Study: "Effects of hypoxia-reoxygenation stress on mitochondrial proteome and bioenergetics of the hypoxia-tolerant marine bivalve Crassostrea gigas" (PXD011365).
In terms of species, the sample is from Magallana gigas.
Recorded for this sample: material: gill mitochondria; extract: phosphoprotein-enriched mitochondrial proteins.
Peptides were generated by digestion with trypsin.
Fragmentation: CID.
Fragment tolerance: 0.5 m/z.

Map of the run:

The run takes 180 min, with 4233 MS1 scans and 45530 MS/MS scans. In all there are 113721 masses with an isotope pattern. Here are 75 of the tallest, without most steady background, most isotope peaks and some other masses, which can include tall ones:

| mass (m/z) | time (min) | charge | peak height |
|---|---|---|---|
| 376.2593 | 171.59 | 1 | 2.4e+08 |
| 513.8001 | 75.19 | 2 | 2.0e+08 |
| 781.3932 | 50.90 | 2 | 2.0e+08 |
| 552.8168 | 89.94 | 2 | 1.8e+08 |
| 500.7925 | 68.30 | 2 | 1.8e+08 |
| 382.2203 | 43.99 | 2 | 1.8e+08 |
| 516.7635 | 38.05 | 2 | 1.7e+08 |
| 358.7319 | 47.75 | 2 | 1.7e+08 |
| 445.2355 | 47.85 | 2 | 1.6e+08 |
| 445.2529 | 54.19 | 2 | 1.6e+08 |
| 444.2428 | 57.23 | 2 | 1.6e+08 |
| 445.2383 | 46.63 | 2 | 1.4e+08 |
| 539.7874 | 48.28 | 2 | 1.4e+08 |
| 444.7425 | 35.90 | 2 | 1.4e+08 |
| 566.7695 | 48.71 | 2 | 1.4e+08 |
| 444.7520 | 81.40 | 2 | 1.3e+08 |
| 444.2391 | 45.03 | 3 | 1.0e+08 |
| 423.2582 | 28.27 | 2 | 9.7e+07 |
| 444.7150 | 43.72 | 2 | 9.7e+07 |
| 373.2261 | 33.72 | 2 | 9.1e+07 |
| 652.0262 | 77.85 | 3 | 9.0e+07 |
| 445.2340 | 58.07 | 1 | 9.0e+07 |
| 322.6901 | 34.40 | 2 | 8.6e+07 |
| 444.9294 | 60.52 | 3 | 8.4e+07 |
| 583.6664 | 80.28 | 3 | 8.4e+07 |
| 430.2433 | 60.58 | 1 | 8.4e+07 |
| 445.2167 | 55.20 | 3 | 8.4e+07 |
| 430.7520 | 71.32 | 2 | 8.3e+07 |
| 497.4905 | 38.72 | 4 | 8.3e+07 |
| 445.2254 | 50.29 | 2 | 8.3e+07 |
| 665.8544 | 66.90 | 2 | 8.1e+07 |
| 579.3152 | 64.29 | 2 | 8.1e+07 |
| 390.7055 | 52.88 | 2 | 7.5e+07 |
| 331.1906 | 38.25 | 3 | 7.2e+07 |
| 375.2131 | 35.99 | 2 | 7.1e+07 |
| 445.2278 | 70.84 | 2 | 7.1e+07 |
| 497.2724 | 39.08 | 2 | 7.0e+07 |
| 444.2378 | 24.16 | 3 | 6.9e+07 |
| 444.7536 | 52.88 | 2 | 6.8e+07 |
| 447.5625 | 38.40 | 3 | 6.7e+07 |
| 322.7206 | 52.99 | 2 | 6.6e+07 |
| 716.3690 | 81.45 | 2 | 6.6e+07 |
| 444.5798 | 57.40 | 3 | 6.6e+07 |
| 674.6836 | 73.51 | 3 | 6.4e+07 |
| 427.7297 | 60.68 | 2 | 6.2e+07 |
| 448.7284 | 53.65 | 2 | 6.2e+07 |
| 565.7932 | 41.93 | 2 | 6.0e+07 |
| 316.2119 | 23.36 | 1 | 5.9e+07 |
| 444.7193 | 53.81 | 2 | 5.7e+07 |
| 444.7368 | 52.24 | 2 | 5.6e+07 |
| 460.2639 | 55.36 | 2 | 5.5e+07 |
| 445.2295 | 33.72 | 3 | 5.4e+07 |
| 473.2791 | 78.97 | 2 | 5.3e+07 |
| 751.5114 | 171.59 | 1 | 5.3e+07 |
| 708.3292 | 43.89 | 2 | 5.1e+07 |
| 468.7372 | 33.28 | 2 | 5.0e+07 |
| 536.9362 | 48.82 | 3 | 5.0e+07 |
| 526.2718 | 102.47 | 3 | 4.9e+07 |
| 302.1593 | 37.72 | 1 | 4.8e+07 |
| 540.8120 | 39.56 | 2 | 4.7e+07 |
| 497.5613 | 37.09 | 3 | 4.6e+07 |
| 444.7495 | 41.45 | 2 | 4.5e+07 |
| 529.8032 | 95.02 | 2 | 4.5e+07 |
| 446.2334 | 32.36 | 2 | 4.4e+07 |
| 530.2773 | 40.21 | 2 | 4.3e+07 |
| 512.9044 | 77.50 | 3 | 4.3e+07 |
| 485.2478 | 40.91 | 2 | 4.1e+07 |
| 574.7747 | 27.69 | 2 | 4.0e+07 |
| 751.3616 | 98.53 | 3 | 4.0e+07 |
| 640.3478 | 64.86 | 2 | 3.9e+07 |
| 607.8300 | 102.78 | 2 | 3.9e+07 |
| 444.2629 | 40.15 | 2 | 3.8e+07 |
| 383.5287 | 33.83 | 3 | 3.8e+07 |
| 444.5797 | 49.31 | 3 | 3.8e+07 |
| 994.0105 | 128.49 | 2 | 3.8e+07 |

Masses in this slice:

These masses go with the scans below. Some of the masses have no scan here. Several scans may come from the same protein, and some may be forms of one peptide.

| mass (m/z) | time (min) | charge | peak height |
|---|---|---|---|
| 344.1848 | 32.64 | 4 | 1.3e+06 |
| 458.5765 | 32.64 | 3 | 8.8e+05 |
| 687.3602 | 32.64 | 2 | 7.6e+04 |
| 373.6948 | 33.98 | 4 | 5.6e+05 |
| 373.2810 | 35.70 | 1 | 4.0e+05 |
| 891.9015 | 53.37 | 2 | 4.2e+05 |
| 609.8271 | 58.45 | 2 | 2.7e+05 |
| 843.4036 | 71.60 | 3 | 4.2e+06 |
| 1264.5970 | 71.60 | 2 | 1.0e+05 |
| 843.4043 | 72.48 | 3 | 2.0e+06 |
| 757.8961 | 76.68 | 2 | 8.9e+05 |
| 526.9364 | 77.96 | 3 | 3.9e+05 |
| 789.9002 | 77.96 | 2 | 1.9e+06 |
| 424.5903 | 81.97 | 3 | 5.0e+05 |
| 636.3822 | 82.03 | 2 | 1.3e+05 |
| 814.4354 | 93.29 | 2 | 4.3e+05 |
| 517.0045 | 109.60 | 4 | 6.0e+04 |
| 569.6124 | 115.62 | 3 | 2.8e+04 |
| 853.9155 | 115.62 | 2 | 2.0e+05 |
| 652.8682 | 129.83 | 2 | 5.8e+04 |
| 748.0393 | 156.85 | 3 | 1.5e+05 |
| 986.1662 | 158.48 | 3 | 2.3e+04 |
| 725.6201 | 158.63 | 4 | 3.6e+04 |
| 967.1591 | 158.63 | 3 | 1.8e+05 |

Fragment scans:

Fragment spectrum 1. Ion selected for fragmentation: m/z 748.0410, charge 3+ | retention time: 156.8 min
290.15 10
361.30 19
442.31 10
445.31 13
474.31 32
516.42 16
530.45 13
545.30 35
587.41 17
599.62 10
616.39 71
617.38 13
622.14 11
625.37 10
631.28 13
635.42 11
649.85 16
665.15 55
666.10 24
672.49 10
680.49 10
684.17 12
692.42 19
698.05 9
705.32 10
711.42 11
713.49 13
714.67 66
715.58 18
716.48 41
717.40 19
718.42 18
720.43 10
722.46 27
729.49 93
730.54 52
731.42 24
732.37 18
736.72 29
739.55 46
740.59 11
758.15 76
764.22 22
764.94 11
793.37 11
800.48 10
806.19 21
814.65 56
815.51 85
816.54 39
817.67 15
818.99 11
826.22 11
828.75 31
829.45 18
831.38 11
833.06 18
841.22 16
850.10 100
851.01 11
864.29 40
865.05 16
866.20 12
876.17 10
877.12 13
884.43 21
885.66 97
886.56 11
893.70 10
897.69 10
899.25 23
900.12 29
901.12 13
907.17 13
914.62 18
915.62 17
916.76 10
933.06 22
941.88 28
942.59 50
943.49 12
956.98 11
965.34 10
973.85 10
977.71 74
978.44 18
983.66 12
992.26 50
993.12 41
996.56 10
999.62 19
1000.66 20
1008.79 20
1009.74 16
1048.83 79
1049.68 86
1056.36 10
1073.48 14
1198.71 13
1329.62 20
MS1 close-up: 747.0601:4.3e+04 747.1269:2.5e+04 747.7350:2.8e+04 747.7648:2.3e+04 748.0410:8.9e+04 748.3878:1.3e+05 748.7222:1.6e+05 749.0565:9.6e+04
Explained peaks: 445.31 y4; 516.42 y5; 716.48 y7; 815.51 y8; 914.62 y9; 1008.79 y19++; 996.56 b9; 599.62 b11++; 665.15 b12++; 714.67 b13++; 864.29 b16++; 992.26 b19++; 1048.83 b20++; 831.38 b8-H2O; 978.44 b9-H2O; 587.41 y6 or b6; 828.75 y15++ or b15++; 717.40 y7 isotope; 816.54 y8 isotope
Best match: IIGSESDFFSNMVVEAANAIK 0.90
From: T-complex protein 1 subunit alpha (A0A8W8LAX1, Magallana gigas)

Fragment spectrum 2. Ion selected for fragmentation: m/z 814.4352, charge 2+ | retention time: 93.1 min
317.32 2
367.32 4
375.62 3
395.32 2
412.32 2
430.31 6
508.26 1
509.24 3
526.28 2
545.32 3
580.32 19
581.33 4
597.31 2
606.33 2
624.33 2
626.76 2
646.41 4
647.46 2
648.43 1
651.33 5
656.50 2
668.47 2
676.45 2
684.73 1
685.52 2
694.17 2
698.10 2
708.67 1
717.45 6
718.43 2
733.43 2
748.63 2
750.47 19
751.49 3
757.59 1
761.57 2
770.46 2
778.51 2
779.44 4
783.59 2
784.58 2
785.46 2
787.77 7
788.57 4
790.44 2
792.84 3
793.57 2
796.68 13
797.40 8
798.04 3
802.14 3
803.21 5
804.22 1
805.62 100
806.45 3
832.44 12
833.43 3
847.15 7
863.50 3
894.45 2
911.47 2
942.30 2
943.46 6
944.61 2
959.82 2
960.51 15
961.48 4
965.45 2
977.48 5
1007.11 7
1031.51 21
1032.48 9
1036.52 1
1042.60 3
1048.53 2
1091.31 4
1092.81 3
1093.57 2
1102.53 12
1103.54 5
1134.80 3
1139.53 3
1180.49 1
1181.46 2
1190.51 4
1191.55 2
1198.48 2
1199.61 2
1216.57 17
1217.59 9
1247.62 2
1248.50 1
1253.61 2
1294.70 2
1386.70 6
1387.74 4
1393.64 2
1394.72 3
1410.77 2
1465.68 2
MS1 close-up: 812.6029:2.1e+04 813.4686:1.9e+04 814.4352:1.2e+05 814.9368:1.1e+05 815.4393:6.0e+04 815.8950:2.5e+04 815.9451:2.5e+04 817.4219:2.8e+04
Explained peaks: 317.32 y3; 430.31 y4; 545.32 y5; 646.41 y6; 717.45 y7; 832.44 y8; 960.51 y9; 1031.51 y10; 1102.53 y11; 1216.57 y12; 1386.70 y14; 750.47 y15++; 911.47 b9; 1198.48 b12; 1410.77 b14; 943.46 y9-NH3; 1199.61 y12-NH3; 395.32 b4-NH3; 509.24 b5-NH3; 580.32 b6-NH3; 651.33 b7-NH3; 778.51 b8-H2O; 779.44 b8-NH3; 894.45 b9-NH3; 1294.70 b13-NH3; 1393.64 b14-NH3; 805.62 prec-H2O++; 581.33 b6-NH3 isotope; 647.46 y6 isotope; 718.43 y7 isotope; 833.43 y8 isotope; 944.61 y9-NH3 isotope; 961.48 y9 isotope; 1032.48 y10 isotope; 1103.54 y11 isotope; 1217.59 y12 isotope; 1387.74 y14 isotope
Best match: QLGINAAQDATDLVAK 0.99
From: T-complex protein 1 subunit alpha (A0A8W8LAX1, Magallana gigas)

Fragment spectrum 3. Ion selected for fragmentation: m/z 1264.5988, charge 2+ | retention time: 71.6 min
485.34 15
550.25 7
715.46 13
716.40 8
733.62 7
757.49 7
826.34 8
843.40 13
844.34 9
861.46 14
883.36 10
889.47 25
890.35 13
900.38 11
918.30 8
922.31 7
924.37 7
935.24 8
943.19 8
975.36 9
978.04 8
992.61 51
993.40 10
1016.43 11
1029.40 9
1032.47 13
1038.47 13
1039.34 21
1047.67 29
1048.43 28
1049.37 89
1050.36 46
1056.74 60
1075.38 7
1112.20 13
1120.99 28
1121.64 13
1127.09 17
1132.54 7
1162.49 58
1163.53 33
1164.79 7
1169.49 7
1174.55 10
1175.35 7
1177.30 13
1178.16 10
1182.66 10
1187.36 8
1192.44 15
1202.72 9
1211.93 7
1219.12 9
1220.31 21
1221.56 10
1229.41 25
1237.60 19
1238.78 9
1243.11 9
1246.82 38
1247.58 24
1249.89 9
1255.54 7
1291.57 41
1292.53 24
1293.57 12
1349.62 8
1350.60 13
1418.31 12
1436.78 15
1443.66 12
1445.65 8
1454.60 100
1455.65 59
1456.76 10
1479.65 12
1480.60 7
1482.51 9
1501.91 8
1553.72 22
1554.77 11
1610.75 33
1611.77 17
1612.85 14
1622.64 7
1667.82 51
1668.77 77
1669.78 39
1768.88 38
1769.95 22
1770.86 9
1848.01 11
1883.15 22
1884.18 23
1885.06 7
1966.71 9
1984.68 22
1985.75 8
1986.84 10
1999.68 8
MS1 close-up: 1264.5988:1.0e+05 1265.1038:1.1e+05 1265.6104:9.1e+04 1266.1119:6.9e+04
Explained peaks: 485.34 y4; 715.46 y6; 889.47 y7; 1049.37 y8; 1162.49 y9; 1291.57 y10; 1454.60 y11; 1553.72 y12; 1610.75 y13; 1667.82 y14; 1768.88 y15; 992.61 y17++; 1056.74 y18++; 1120.99 y19++; 861.46 b8; 918.30 b9; 975.36 b10; 1237.60 b12; 1479.65 b14; 1032.47 y8-NH3; 843.40 b8-H2O; 900.38 b9-H2O; 1349.62 b13-NH3; 1622.64 b15-NH3; 1255.54 prec-H2O++; 1050.36 y8 isotope; 1163.53 y9 isotope; 1238.78 b12 isotope; 1292.53 y10 isotope; 1455.65 y11 isotope; 1480.60 b14 isotope; 1554.77 y12 isotope; 1611.77 y13 isotope; 1769.95 y15 isotope
Best match: SSLEQTNTGGVYEIC[+57.0215]C[+71.0371]TEKPLK 0.90
From: NIPSNAP domain-containing protein (A0A8W8MUR6, Magallana gigas)

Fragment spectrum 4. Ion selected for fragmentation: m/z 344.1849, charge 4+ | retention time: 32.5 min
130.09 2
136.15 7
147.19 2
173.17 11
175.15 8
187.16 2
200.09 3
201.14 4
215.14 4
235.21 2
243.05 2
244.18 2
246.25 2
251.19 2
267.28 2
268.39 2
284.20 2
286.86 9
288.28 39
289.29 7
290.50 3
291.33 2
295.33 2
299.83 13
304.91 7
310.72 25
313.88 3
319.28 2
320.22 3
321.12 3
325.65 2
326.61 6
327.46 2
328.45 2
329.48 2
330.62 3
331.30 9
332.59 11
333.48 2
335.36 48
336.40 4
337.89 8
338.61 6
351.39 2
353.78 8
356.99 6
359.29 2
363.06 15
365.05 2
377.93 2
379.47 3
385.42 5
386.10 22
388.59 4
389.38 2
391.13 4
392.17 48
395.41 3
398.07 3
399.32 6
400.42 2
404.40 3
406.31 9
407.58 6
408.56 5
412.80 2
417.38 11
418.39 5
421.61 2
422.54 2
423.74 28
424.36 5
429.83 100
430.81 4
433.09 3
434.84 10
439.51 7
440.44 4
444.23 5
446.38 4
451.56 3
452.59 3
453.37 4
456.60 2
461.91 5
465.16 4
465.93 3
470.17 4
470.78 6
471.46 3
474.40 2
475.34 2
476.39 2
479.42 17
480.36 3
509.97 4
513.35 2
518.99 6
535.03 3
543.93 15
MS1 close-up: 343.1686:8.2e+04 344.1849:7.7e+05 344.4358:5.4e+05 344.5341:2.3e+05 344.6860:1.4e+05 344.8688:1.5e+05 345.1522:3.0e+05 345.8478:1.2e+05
Explained peaks: 175.15 y1; 288.28 y2; 417.38 y3; 392.17 y9+++; 429.83 y10+++; 201.14 b2; 479.42 b8++; 543.93 b9++; 363.06 b9+++; 331.30 y5-H2O++; 173.17 a2; 136.15 imm(Y)
Best match: SLHNDKVYELR 0.99
From: NIPSNAP domain-containing protein (A0A8W8MUR6, Magallana gigas)

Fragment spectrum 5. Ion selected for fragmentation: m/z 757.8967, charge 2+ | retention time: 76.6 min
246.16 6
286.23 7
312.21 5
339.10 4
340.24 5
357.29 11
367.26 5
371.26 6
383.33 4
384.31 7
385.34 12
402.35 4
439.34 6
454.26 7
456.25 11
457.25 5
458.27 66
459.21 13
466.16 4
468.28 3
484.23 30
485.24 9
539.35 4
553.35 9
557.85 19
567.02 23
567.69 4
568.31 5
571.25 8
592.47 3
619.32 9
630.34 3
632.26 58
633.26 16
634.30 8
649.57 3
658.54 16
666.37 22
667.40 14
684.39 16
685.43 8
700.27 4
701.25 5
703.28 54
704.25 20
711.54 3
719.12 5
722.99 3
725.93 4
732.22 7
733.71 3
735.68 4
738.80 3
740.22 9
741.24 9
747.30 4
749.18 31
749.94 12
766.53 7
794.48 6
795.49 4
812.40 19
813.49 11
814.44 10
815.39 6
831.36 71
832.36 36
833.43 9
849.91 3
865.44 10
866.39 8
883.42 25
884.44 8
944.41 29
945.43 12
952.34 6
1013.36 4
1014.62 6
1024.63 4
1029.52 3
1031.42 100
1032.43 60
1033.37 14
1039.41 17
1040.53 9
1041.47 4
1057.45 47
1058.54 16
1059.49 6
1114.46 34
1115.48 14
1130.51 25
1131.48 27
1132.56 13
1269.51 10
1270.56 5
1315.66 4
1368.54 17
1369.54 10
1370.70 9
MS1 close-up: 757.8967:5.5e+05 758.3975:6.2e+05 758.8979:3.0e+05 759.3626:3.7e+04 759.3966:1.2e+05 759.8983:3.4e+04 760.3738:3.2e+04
Explained peaks: 246.16 y2; 458.27 y4; 632.26 y5; 703.28 y6; 831.36 y7; 944.41 y8; 1031.42 y9; 1130.51 y10; 701.25 y13++; 286.23 b3; 484.23 b5; 571.25 b6; 684.39 b7; 812.40 b8; 883.42 b9; 1057.45 b10; 1269.51 b12; 1368.54 b13; 1013.36 y9-H2O; 367.26 b4-H2O; 466.16 b5-H2O; 553.35 b6-H2O; 666.37 b7-H2O; 794.48 b8-H2O; 865.44 b9-H2O; 1039.41 b10-H2O; 456.25 a5; 1029.52 a10; 749.18 prec-H2O++; 459.21 y4 isotope; 485.24 b5 isotope; 633.26 y5 isotope; 685.43 b7 isotope; 704.25 y6 isotope; 813.49 b8 isotope; 832.36 y7 isotope; 884.44 b9 isotope; 945.43 y8 isotope; 1032.43 y9 isotope; 1040.53 b10-H2O isotope; 1058.54 b10 isotope; 1270.56 b12 isotope; 1369.54 b13 isotope
Best match: LGDVVSIQAC[+71.0371]PDVK 0.90
From: vesicle-fusing ATPase (CGI_10015152, K1PVA1, Magallana gigas)

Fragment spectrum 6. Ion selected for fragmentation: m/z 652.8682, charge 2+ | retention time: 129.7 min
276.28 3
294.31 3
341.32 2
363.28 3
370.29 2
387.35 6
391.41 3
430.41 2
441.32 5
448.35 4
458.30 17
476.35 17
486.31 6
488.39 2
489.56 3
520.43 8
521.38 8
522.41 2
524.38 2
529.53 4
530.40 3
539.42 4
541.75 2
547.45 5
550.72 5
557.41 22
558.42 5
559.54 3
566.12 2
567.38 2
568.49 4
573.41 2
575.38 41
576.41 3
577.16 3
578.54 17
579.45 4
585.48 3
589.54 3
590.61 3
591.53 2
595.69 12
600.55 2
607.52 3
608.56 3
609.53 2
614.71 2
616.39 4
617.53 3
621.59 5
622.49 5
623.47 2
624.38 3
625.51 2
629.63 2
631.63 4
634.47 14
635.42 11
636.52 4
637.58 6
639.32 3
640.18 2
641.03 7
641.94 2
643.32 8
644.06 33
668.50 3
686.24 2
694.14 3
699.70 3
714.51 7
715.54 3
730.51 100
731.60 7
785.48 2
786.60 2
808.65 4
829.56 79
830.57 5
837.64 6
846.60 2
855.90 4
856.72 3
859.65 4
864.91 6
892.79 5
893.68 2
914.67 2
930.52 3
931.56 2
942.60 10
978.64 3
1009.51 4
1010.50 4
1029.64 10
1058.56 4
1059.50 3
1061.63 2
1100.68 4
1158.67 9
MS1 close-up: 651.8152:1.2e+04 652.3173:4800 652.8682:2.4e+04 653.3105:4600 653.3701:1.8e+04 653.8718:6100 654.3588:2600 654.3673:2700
Explained peaks: 520.43 y4; 730.51 y6; 829.56 y7; 942.60 y8; 1029.64 y9; 1100.68 y10; 276.28 b3; 363.28 b4; 476.35 b5; 575.38 b6; 785.48 b8; 1158.67 b11; 616.39 y5-NH3; 458.30 b5-H2O; 557.41 b6-H2O; 448.35 a5; 644.06 prec-H2O++; 558.42 b6-H2O isotope; 576.41 b6 isotope; 731.60 y6 isotope; 830.57 y7 isotope
Best match: GFASLVPLEMIK 0.99
From: E3 ubiquitin-protein ligase (A0A8W8I3A7, Magallana gigas)

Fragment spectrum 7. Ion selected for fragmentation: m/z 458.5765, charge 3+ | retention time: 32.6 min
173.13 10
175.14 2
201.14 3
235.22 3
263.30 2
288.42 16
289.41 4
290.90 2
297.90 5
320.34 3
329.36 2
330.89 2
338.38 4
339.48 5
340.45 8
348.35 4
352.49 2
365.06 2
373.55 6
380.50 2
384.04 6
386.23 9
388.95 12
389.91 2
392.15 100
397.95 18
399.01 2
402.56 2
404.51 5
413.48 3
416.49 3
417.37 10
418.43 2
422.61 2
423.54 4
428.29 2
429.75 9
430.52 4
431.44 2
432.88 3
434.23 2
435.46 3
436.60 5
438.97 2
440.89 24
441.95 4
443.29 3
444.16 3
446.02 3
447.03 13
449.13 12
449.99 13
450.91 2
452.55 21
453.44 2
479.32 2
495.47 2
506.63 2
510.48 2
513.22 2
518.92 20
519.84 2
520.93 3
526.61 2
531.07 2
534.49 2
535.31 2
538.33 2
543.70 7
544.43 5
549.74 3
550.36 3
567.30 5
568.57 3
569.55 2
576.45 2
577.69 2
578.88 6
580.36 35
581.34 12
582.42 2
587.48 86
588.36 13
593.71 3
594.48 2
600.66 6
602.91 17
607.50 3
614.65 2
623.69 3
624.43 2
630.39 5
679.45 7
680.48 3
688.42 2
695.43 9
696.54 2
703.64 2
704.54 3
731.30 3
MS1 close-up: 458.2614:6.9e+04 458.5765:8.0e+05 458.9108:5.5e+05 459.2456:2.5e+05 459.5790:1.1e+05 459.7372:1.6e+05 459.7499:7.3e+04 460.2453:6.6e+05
The same neutral mass as scan 4, in a different charge state and at about the same time. Recurring here: scan 4's b2, y2, y3, y9+++ and y10+++.
Explained peaks: 288.42 y2; 417.37 y3; 580.36 y4; 679.45 y5; 518.92 y8++; 587.48 y9++; 392.15 y9+++; 429.75 y10+++; 201.14 b2; 567.30 b5; 695.43 b6; 397.95 b7++; 388.95 b7-H2O++; 173.13 a2; 418.43 y3 isotope; 581.34 y4 isotope; 680.48 y5 isotope; 696.54 b6 isotope
Best match: SLHNDKVYELR 0.99
From: NIPSNAP domain-containing protein (A0A8W8MUR6, Magallana gigas)

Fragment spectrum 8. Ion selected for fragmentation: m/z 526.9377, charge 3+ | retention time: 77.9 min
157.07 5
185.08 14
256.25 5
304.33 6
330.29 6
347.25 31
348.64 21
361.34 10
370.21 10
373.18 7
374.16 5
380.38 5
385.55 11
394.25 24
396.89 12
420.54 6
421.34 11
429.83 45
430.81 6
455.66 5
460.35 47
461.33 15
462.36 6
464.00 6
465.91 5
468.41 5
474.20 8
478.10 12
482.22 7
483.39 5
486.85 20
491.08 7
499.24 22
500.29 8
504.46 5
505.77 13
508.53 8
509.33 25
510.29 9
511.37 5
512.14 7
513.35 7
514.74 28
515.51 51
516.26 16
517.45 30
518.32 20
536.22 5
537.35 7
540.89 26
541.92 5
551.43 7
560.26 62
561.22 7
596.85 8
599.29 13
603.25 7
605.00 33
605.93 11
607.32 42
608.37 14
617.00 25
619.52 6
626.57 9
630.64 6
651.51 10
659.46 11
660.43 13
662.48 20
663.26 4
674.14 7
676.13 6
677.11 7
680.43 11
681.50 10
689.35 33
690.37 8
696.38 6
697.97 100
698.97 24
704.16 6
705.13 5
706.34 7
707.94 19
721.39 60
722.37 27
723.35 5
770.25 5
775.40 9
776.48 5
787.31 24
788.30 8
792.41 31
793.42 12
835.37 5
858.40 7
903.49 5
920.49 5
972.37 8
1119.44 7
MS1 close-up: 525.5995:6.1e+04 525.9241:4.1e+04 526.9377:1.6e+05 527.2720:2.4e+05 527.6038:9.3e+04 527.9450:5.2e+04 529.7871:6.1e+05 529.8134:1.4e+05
Explained peaks: 347.25 y3; 460.35 y4; 607.32 y5; 721.39 y6; 361.34 y6++; 792.41 y7; 396.89 y7++; 920.49 y8; 540.89 y9++; 605.00 y10++; 662.48 y11++; 697.97 y12++; 185.08 b2; 256.25 b3; 370.21 b4; 499.24 b5; 787.31 b7; 394.25 b7++; 858.40 b8; 429.83 b8++; 972.37 b9; 486.85 b9++; 1119.44 b10; 560.26 b10++; 617.00 b11++; 660.43 b12++; 775.40 y7-NH3; 903.49 y8-NH3; 482.22 b5-NH3; 770.25 b7-NH3; 651.51 b12-H2O++; 707.94 b13-H2O++; 157.07 a2; 461.33 y4 isotope; 500.29 b5 isotope; 608.37 y5 isotope; 722.37 y6 isotope; 776.48 y7-NH3 isotope; 788.30 b7 isotope; 793.42 y7 isotope
Best match: AIANEC[+57.0215]QANFISIK 0.99
From: vesicle-fusing ATPase (CGI_10015152, K1PVA1, Magallana gigas)

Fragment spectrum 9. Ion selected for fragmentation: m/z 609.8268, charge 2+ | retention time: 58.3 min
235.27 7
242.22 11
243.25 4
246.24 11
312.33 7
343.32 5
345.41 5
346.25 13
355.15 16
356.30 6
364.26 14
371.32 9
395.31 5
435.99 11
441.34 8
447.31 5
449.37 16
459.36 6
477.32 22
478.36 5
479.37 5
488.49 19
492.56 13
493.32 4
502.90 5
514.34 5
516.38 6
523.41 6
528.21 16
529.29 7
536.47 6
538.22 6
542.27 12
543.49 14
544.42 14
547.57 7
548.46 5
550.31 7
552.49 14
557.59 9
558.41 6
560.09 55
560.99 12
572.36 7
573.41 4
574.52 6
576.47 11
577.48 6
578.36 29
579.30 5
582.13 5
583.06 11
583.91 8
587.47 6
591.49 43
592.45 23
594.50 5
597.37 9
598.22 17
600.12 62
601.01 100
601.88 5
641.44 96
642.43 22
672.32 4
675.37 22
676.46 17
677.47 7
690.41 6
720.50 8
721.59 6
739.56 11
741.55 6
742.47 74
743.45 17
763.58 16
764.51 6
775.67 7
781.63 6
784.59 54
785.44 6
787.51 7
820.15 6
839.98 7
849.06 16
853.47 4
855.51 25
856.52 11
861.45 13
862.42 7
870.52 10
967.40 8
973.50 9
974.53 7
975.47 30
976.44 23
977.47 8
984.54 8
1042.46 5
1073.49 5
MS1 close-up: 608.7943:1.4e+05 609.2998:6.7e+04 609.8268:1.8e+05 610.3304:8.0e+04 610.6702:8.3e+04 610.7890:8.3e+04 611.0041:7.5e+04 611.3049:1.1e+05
Explained peaks: 246.24 y2; 345.41 y3; 641.44 y6; 742.47 y7; 855.51 y8; 984.54 y9; 235.27 b2; 364.26 b3; 477.32 b4; 578.36 b5; 675.37 b6; 973.50 b9; 346.25 b3-H2O; 459.36 b4-H2O; 449.37 a4; 550.31 a5; 601.01 prec-H2O++; 478.36 b4 isotope; 579.30 b5 isotope; 642.43 y6 isotope; 743.45 y7 isotope; 856.52 y8 isotope; 974.53 b9 isotope
Best match: FSEITPQAVAR 0.99
From: DNA topoisomerase 3-alpha (CGI_10006872, K1QMX0, Magallana gigas)

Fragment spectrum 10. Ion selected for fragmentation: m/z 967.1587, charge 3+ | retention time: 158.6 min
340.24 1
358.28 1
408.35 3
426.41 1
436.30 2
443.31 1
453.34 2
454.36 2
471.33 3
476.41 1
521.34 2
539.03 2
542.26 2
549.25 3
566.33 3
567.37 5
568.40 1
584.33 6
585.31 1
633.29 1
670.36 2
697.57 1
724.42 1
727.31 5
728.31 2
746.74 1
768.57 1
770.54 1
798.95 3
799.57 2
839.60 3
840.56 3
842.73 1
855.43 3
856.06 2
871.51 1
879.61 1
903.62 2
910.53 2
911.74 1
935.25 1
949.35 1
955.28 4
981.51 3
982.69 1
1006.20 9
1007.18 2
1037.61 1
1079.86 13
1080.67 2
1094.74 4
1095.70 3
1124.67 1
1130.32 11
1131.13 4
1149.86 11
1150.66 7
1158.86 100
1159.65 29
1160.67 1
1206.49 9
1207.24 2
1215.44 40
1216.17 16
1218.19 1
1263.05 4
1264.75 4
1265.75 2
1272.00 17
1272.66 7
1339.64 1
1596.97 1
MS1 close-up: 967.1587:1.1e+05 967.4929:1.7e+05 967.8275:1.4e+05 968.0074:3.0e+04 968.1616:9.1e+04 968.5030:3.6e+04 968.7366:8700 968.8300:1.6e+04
Explained peaks: 798.95 y13++; 855.43 y14++; 1006.20 y17++; 1079.86 y18++; 1130.32 y19++; 1158.86 y20++; 1215.44 y21++; 1272.00 y22++; 471.33 b5; 584.33 b6; 1149.86 y20-H2O++; 566.33 b6-H2O; 567.37 b6-NH3; 1206.49 y21-H2O++ or y21-NH3++; 568.40 b6-NH3 isotope; 585.31 b6 isotope
Best match: GDGQLLGTFSTLIGSLNTSYQLWYHK 0.99
From: NIPSNAP domain-containing protein (A0A8W8MUR6, Magallana gigas)

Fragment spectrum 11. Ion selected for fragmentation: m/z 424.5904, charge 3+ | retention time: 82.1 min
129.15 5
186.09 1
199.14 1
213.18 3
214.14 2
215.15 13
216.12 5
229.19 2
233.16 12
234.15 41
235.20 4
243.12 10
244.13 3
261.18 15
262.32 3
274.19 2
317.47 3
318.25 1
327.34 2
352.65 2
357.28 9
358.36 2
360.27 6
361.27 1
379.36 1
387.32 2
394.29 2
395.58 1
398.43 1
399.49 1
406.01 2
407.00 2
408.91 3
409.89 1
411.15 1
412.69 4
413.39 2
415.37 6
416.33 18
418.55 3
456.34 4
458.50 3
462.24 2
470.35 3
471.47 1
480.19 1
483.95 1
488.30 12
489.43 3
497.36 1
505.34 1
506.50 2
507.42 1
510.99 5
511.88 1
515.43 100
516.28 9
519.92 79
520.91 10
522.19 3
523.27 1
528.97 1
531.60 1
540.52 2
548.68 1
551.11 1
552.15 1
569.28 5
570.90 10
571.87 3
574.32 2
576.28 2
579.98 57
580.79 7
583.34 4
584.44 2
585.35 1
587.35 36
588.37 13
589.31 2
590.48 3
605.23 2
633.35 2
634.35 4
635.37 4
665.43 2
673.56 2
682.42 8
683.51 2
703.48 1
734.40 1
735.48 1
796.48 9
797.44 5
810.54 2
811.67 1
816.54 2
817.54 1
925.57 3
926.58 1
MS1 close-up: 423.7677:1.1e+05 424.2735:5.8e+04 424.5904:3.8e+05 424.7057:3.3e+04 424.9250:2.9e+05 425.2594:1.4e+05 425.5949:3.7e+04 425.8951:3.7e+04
Explained peaks: 234.15 y2; 590.48 y5; 408.91 y7++; 458.50 y8++; 515.43 y9++; 579.98 y10++; 243.12 b2; 357.28 b3; 456.34 b4; 569.28 b5; 682.42 b6; 519.92 b9++; 129.15 y1-H2O; 570.90 y10-H2O++; 215.15 a2; 358.36 b3 isotope; 683.51 b6 isotope
Best match: LENVLLKLDSK 0.99
From: NIPSNAP domain-containing protein (A0A8W8MUR6, Magallana gigas)

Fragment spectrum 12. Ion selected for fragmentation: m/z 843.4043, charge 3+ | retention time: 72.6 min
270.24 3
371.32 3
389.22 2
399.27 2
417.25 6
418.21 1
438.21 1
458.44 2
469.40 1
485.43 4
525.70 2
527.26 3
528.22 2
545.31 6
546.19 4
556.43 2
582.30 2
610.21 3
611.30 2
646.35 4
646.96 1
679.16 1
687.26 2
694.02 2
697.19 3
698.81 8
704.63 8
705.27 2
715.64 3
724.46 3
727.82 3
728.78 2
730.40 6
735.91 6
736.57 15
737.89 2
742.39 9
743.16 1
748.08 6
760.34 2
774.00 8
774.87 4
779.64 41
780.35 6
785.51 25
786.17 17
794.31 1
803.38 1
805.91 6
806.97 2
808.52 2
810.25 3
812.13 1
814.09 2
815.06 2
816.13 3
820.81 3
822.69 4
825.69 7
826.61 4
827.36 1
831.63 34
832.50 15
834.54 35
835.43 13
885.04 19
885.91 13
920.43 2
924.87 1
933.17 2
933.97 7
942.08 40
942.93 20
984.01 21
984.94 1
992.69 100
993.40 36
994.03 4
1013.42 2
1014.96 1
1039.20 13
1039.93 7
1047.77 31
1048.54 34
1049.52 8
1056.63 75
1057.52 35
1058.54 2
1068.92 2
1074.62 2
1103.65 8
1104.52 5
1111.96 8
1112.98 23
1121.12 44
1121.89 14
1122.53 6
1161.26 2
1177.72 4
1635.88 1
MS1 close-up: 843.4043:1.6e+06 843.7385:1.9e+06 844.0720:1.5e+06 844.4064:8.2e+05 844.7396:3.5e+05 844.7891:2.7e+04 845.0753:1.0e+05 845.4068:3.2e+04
The same neutral mass as scan 3, at another charge. A modification may sit on another residue here, which would move the fragments between the two sites. Recurring here: scan 3's y4, y17++, y18++ and y19++.
Explained peaks: 485.43 y4; 727.82 y11++; 805.91 y13++; 834.54 y14++; 885.04 y15++; 942.08 y16++; 992.69 y17++; 1056.63 y18++; 1121.12 y19++; 1177.72 y20++; 785.51 y20+++; 417.25 b4; 545.31 b5; 646.35 b6; 1047.77 y18-H2O++; 1111.96 y19-H2O++; 270.24 b3-H2O; 399.27 b4-H2O; 527.26 b5-H2O; 742.39 b7-H2O; 418.21 b4 isotope
Best match: SSLEQTNTGGVYEIC[+71.0371]C[+57.0215]TEKPLK 0.90
From: NIPSNAP domain-containing protein (A0A8W8MUR6, Magallana gigas)

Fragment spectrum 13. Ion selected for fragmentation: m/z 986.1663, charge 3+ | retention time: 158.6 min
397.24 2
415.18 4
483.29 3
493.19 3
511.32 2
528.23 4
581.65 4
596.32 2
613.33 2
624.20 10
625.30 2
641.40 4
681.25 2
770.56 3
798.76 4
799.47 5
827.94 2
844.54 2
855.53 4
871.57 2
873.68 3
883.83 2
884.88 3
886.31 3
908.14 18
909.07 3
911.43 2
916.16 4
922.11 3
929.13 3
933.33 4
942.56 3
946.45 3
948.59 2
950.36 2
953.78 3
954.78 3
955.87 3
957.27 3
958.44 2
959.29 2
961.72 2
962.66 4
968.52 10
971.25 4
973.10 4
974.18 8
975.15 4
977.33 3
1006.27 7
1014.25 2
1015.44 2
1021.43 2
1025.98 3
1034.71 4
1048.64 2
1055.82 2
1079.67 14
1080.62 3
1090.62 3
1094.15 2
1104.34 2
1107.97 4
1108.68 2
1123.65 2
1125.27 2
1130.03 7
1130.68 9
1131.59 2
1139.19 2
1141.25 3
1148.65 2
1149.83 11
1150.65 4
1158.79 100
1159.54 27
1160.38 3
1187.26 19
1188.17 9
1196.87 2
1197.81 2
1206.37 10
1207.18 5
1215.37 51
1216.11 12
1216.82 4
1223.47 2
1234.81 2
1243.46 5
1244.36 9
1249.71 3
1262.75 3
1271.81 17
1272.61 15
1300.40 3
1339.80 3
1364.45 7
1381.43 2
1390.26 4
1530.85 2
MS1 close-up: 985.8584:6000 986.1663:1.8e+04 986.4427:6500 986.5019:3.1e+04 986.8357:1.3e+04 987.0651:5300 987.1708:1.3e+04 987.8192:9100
Against scan 10, the neutral mass is about 57.02 Da heavier. Recurring here: scan 10's y18++, y20++, y21++ and y22++. Shifted by that mass: that scan's b5 to 528.23, b6 to 641.40.
Explained peaks: 1079.67 y18++; 1158.79 y20++; 1215.37 y21++; 1271.81 y22++; 415.18 b4; 528.23 b5; 641.40 b6; 799.47 b8; 946.45 b9; 1149.83 y20-H2O++; 1206.37 y21-H2O++; 908.14 b18-H2O++; 624.20 b6-NH3 or b12++
Best match: [+57.0215]-GDGQLLGTFSTLIGSLNTSYQLWYHK 0.70 or other 0.30
From: NIPSNAP domain-containing protein (A0A8W8MUR6, Magallana gigas), if the peptide is right

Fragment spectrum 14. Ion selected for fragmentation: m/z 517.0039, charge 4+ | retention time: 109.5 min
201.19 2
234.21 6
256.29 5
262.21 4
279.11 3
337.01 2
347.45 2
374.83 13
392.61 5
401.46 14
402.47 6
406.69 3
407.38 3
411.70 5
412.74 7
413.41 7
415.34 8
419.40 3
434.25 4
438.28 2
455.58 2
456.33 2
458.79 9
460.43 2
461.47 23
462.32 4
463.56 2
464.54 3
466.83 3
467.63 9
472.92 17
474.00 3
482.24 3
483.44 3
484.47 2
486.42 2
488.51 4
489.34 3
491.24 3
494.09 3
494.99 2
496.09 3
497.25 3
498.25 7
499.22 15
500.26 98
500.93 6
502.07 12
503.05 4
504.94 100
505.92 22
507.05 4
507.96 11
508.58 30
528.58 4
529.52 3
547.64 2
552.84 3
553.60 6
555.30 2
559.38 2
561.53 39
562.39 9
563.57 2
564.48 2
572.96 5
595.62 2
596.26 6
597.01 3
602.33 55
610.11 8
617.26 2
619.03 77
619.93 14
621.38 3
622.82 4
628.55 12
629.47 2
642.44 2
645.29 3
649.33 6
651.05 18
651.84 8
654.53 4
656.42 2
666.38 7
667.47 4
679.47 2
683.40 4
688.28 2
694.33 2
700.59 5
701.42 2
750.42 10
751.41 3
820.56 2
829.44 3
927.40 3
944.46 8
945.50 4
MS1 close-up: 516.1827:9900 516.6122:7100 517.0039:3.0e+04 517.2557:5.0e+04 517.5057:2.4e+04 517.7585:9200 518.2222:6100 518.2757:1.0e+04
Explained peaks: 504.94 y8++; 561.53 y9++; 374.83 y9+++; 619.03 y10++; 467.63 y11+++; 602.33 y14+++; 651.05 y15+++; 262.21 b2; 666.38 b5; 415.34 b6++; 944.46 b7; 472.92 b7++; 461.47 y7++ or y11-H2O+++; 945.50 b7 isotope
Best match: NFKEFYDLSVEHMHLR 0.99
From: NIPSNAP domain-containing protein (A0A8W8MUR6, Magallana gigas)

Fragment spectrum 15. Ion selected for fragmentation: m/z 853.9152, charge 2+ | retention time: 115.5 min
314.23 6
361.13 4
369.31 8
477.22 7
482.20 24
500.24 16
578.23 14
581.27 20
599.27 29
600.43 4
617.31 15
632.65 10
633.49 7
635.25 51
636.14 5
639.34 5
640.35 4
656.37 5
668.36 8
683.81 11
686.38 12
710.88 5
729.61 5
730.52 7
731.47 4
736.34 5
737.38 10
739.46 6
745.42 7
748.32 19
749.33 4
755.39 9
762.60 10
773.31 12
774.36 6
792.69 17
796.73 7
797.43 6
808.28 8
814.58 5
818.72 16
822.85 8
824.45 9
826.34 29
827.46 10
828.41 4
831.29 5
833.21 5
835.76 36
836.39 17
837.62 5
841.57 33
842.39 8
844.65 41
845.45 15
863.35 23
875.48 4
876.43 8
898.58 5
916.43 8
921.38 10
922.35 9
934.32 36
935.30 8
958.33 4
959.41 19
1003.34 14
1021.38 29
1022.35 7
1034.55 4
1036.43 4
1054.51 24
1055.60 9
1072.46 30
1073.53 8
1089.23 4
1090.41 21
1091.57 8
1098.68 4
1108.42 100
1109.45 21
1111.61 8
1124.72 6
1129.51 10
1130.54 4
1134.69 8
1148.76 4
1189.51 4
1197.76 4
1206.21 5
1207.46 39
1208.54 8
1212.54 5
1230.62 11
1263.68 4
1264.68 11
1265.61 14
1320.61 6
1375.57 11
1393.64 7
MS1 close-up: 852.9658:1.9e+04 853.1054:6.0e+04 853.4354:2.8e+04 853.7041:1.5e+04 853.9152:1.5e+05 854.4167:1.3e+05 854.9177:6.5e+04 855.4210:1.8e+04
Explained peaks: 314.23 y3; 477.22 y4; 578.23 y5; 635.25 y6; 748.32 y7; 863.35 y8; 934.32 y9; 1021.38 y10; 1108.42 y11; 1207.46 y12; 1320.61 y13; 500.24 b5; 599.27 b6; 686.38 b7; 773.31 b8; 959.41 b10; 1072.46 b11; 1129.51 b12; 1230.62 b13; 1393.64 b14; 916.43 y9-H2O; 1090.41 y11-H2O; 1189.51 y12-H2O; 482.20 b5-H2O; 581.27 b6-H2O; 668.36 b7-H2O; 755.39 b8-H2O; 826.34 b9-H2O; 1054.51 b11-H2O; 1111.61 b12-H2O; 1212.54 b13-H2O; 1375.57 b14-H2O; 844.65 prec-H2O++; 600.43 b6 isotope; 636.14 y6 isotope; 749.33 y7 isotope; 774.36 b8 isotope; 827.46 b9-H2O isotope; 935.30 y9 isotope; 1022.35 y10 isotope; 1055.60 b11-H2O isotope; 1073.53 b11 isotope; 1091.57 y11-H2O isotope; 1109.45 y11 isotope; 1130.54 b12 isotope; 1208.54 y12 isotope
Best match: SLDALVSSADLGTYGTH 0.99
From: NIPSNAP domain-containing protein (A0A8W8MUR6, Magallana gigas)

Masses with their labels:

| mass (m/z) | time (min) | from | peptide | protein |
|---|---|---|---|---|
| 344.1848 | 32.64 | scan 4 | SLHNDKVYELR | NIPSNAP domain-containing protein (A0A8W8MUR6) |
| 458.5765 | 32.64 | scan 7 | SLHNDKVYELR | NIPSNAP domain-containing protein (A0A8W8MUR6) |
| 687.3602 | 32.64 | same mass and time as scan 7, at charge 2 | SLHNDKVYELR | NIPSNAP domain-containing protein (A0A8W8MUR6) |
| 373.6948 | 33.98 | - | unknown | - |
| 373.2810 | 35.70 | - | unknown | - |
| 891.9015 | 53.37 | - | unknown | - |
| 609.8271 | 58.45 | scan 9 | FSEITPQAVAR | DNA topoisomerase 3-alpha (K1QMX0) |
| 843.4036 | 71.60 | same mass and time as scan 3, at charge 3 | SSLEQTNTGGVYEIC[+57.0215]C[+71.0371]TEKPLK | NIPSNAP domain-containing protein (A0A8W8MUR6) |
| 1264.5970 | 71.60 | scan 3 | SSLEQTNTGGVYEIC[+57.0215]C[+71.0371]TEKPLK | NIPSNAP domain-containing protein (A0A8W8MUR6) |
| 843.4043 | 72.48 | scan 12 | SSLEQTNTGGVYEIC[+71.0371]C[+57.0215]TEKPLK | NIPSNAP domain-containing protein (A0A8W8MUR6) |
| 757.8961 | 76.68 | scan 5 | LGDVVSIQAC[+71.0371]PDVK | vesicle-fusing ATPase (K1PVA1) |
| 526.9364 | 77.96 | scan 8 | AIANEC[+57.0215]QANFISIK | vesicle-fusing ATPase (K1PVA1) |
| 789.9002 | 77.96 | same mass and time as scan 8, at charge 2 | AIANEC[+57.0215]QANFISIK | vesicle-fusing ATPase (K1PVA1) |
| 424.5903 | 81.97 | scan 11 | LENVLLKLDSK | NIPSNAP domain-containing protein (A0A8W8MUR6) |
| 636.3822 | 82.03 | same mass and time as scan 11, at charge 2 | LENVLLKLDSK | NIPSNAP domain-containing protein (A0A8W8MUR6) |
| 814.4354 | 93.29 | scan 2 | QLGINAAQDATDLVAK | T-complex protein 1 subunit alpha (A0A8W8LAX1) |
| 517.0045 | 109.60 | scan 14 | NFKEFYDLSVEHMHLR | NIPSNAP domain-containing protein (A0A8W8MUR6) |
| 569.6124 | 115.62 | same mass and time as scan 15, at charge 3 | SLDALVSSADLGTYGTH | NIPSNAP domain-containing protein (A0A8W8MUR6) |
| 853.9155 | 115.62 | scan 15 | SLDALVSSADLGTYGTH | NIPSNAP domain-containing protein (A0A8W8MUR6) |
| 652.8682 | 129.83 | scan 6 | GFASLVPLEMIK | E3 ubiquitin-protein ligase (A0A8W8I3A7) |
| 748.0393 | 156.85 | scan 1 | IIGSESDFFSNMVVEAANAIK | T-complex protein 1 subunit alpha (A0A8W8LAX1) |
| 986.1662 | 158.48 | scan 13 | [+57.0215]-GDGQLLGTFSTLIGSLNTSYQLWYHK (uncertain) | NIPSNAP domain-containing protein (A0A8W8MUR6), if the peptide is right |
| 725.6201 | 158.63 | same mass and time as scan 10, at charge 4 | GDGQLLGTFSTLIGSLNTSYQLWYHK | NIPSNAP domain-containing protein (A0A8W8MUR6) |
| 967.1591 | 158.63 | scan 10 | GDGQLLGTFSTLIGSLNTSYQLWYHK | NIPSNAP domain-containing protein (A0A8W8MUR6) |

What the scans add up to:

- Scans 1 and 2: 2 peptides of T-complex protein 1 subunit alpha (A0A8W8LAX1, Magallana gigas). These scans cover residues 163-183 and 454-469 of its 556 residues.
- Scans 3, 4, 7, 10, 11, 12, 14 and 15: 6 peptides of NIPSNAP domain-containing protein (A0A8W8MUR6, Magallana gigas). These scans cover residues 26-36, 44-59, 119-151 and 158-200 of its 216 residues. Scan 13 may belong here too.
- Scans 5 and 8: 2 peptides of vesicle-fusing ATPase (CGI_10015152, K1PVA1, Magallana gigas). These scans cover residues 93-106 and 527-540 of its 799 residues.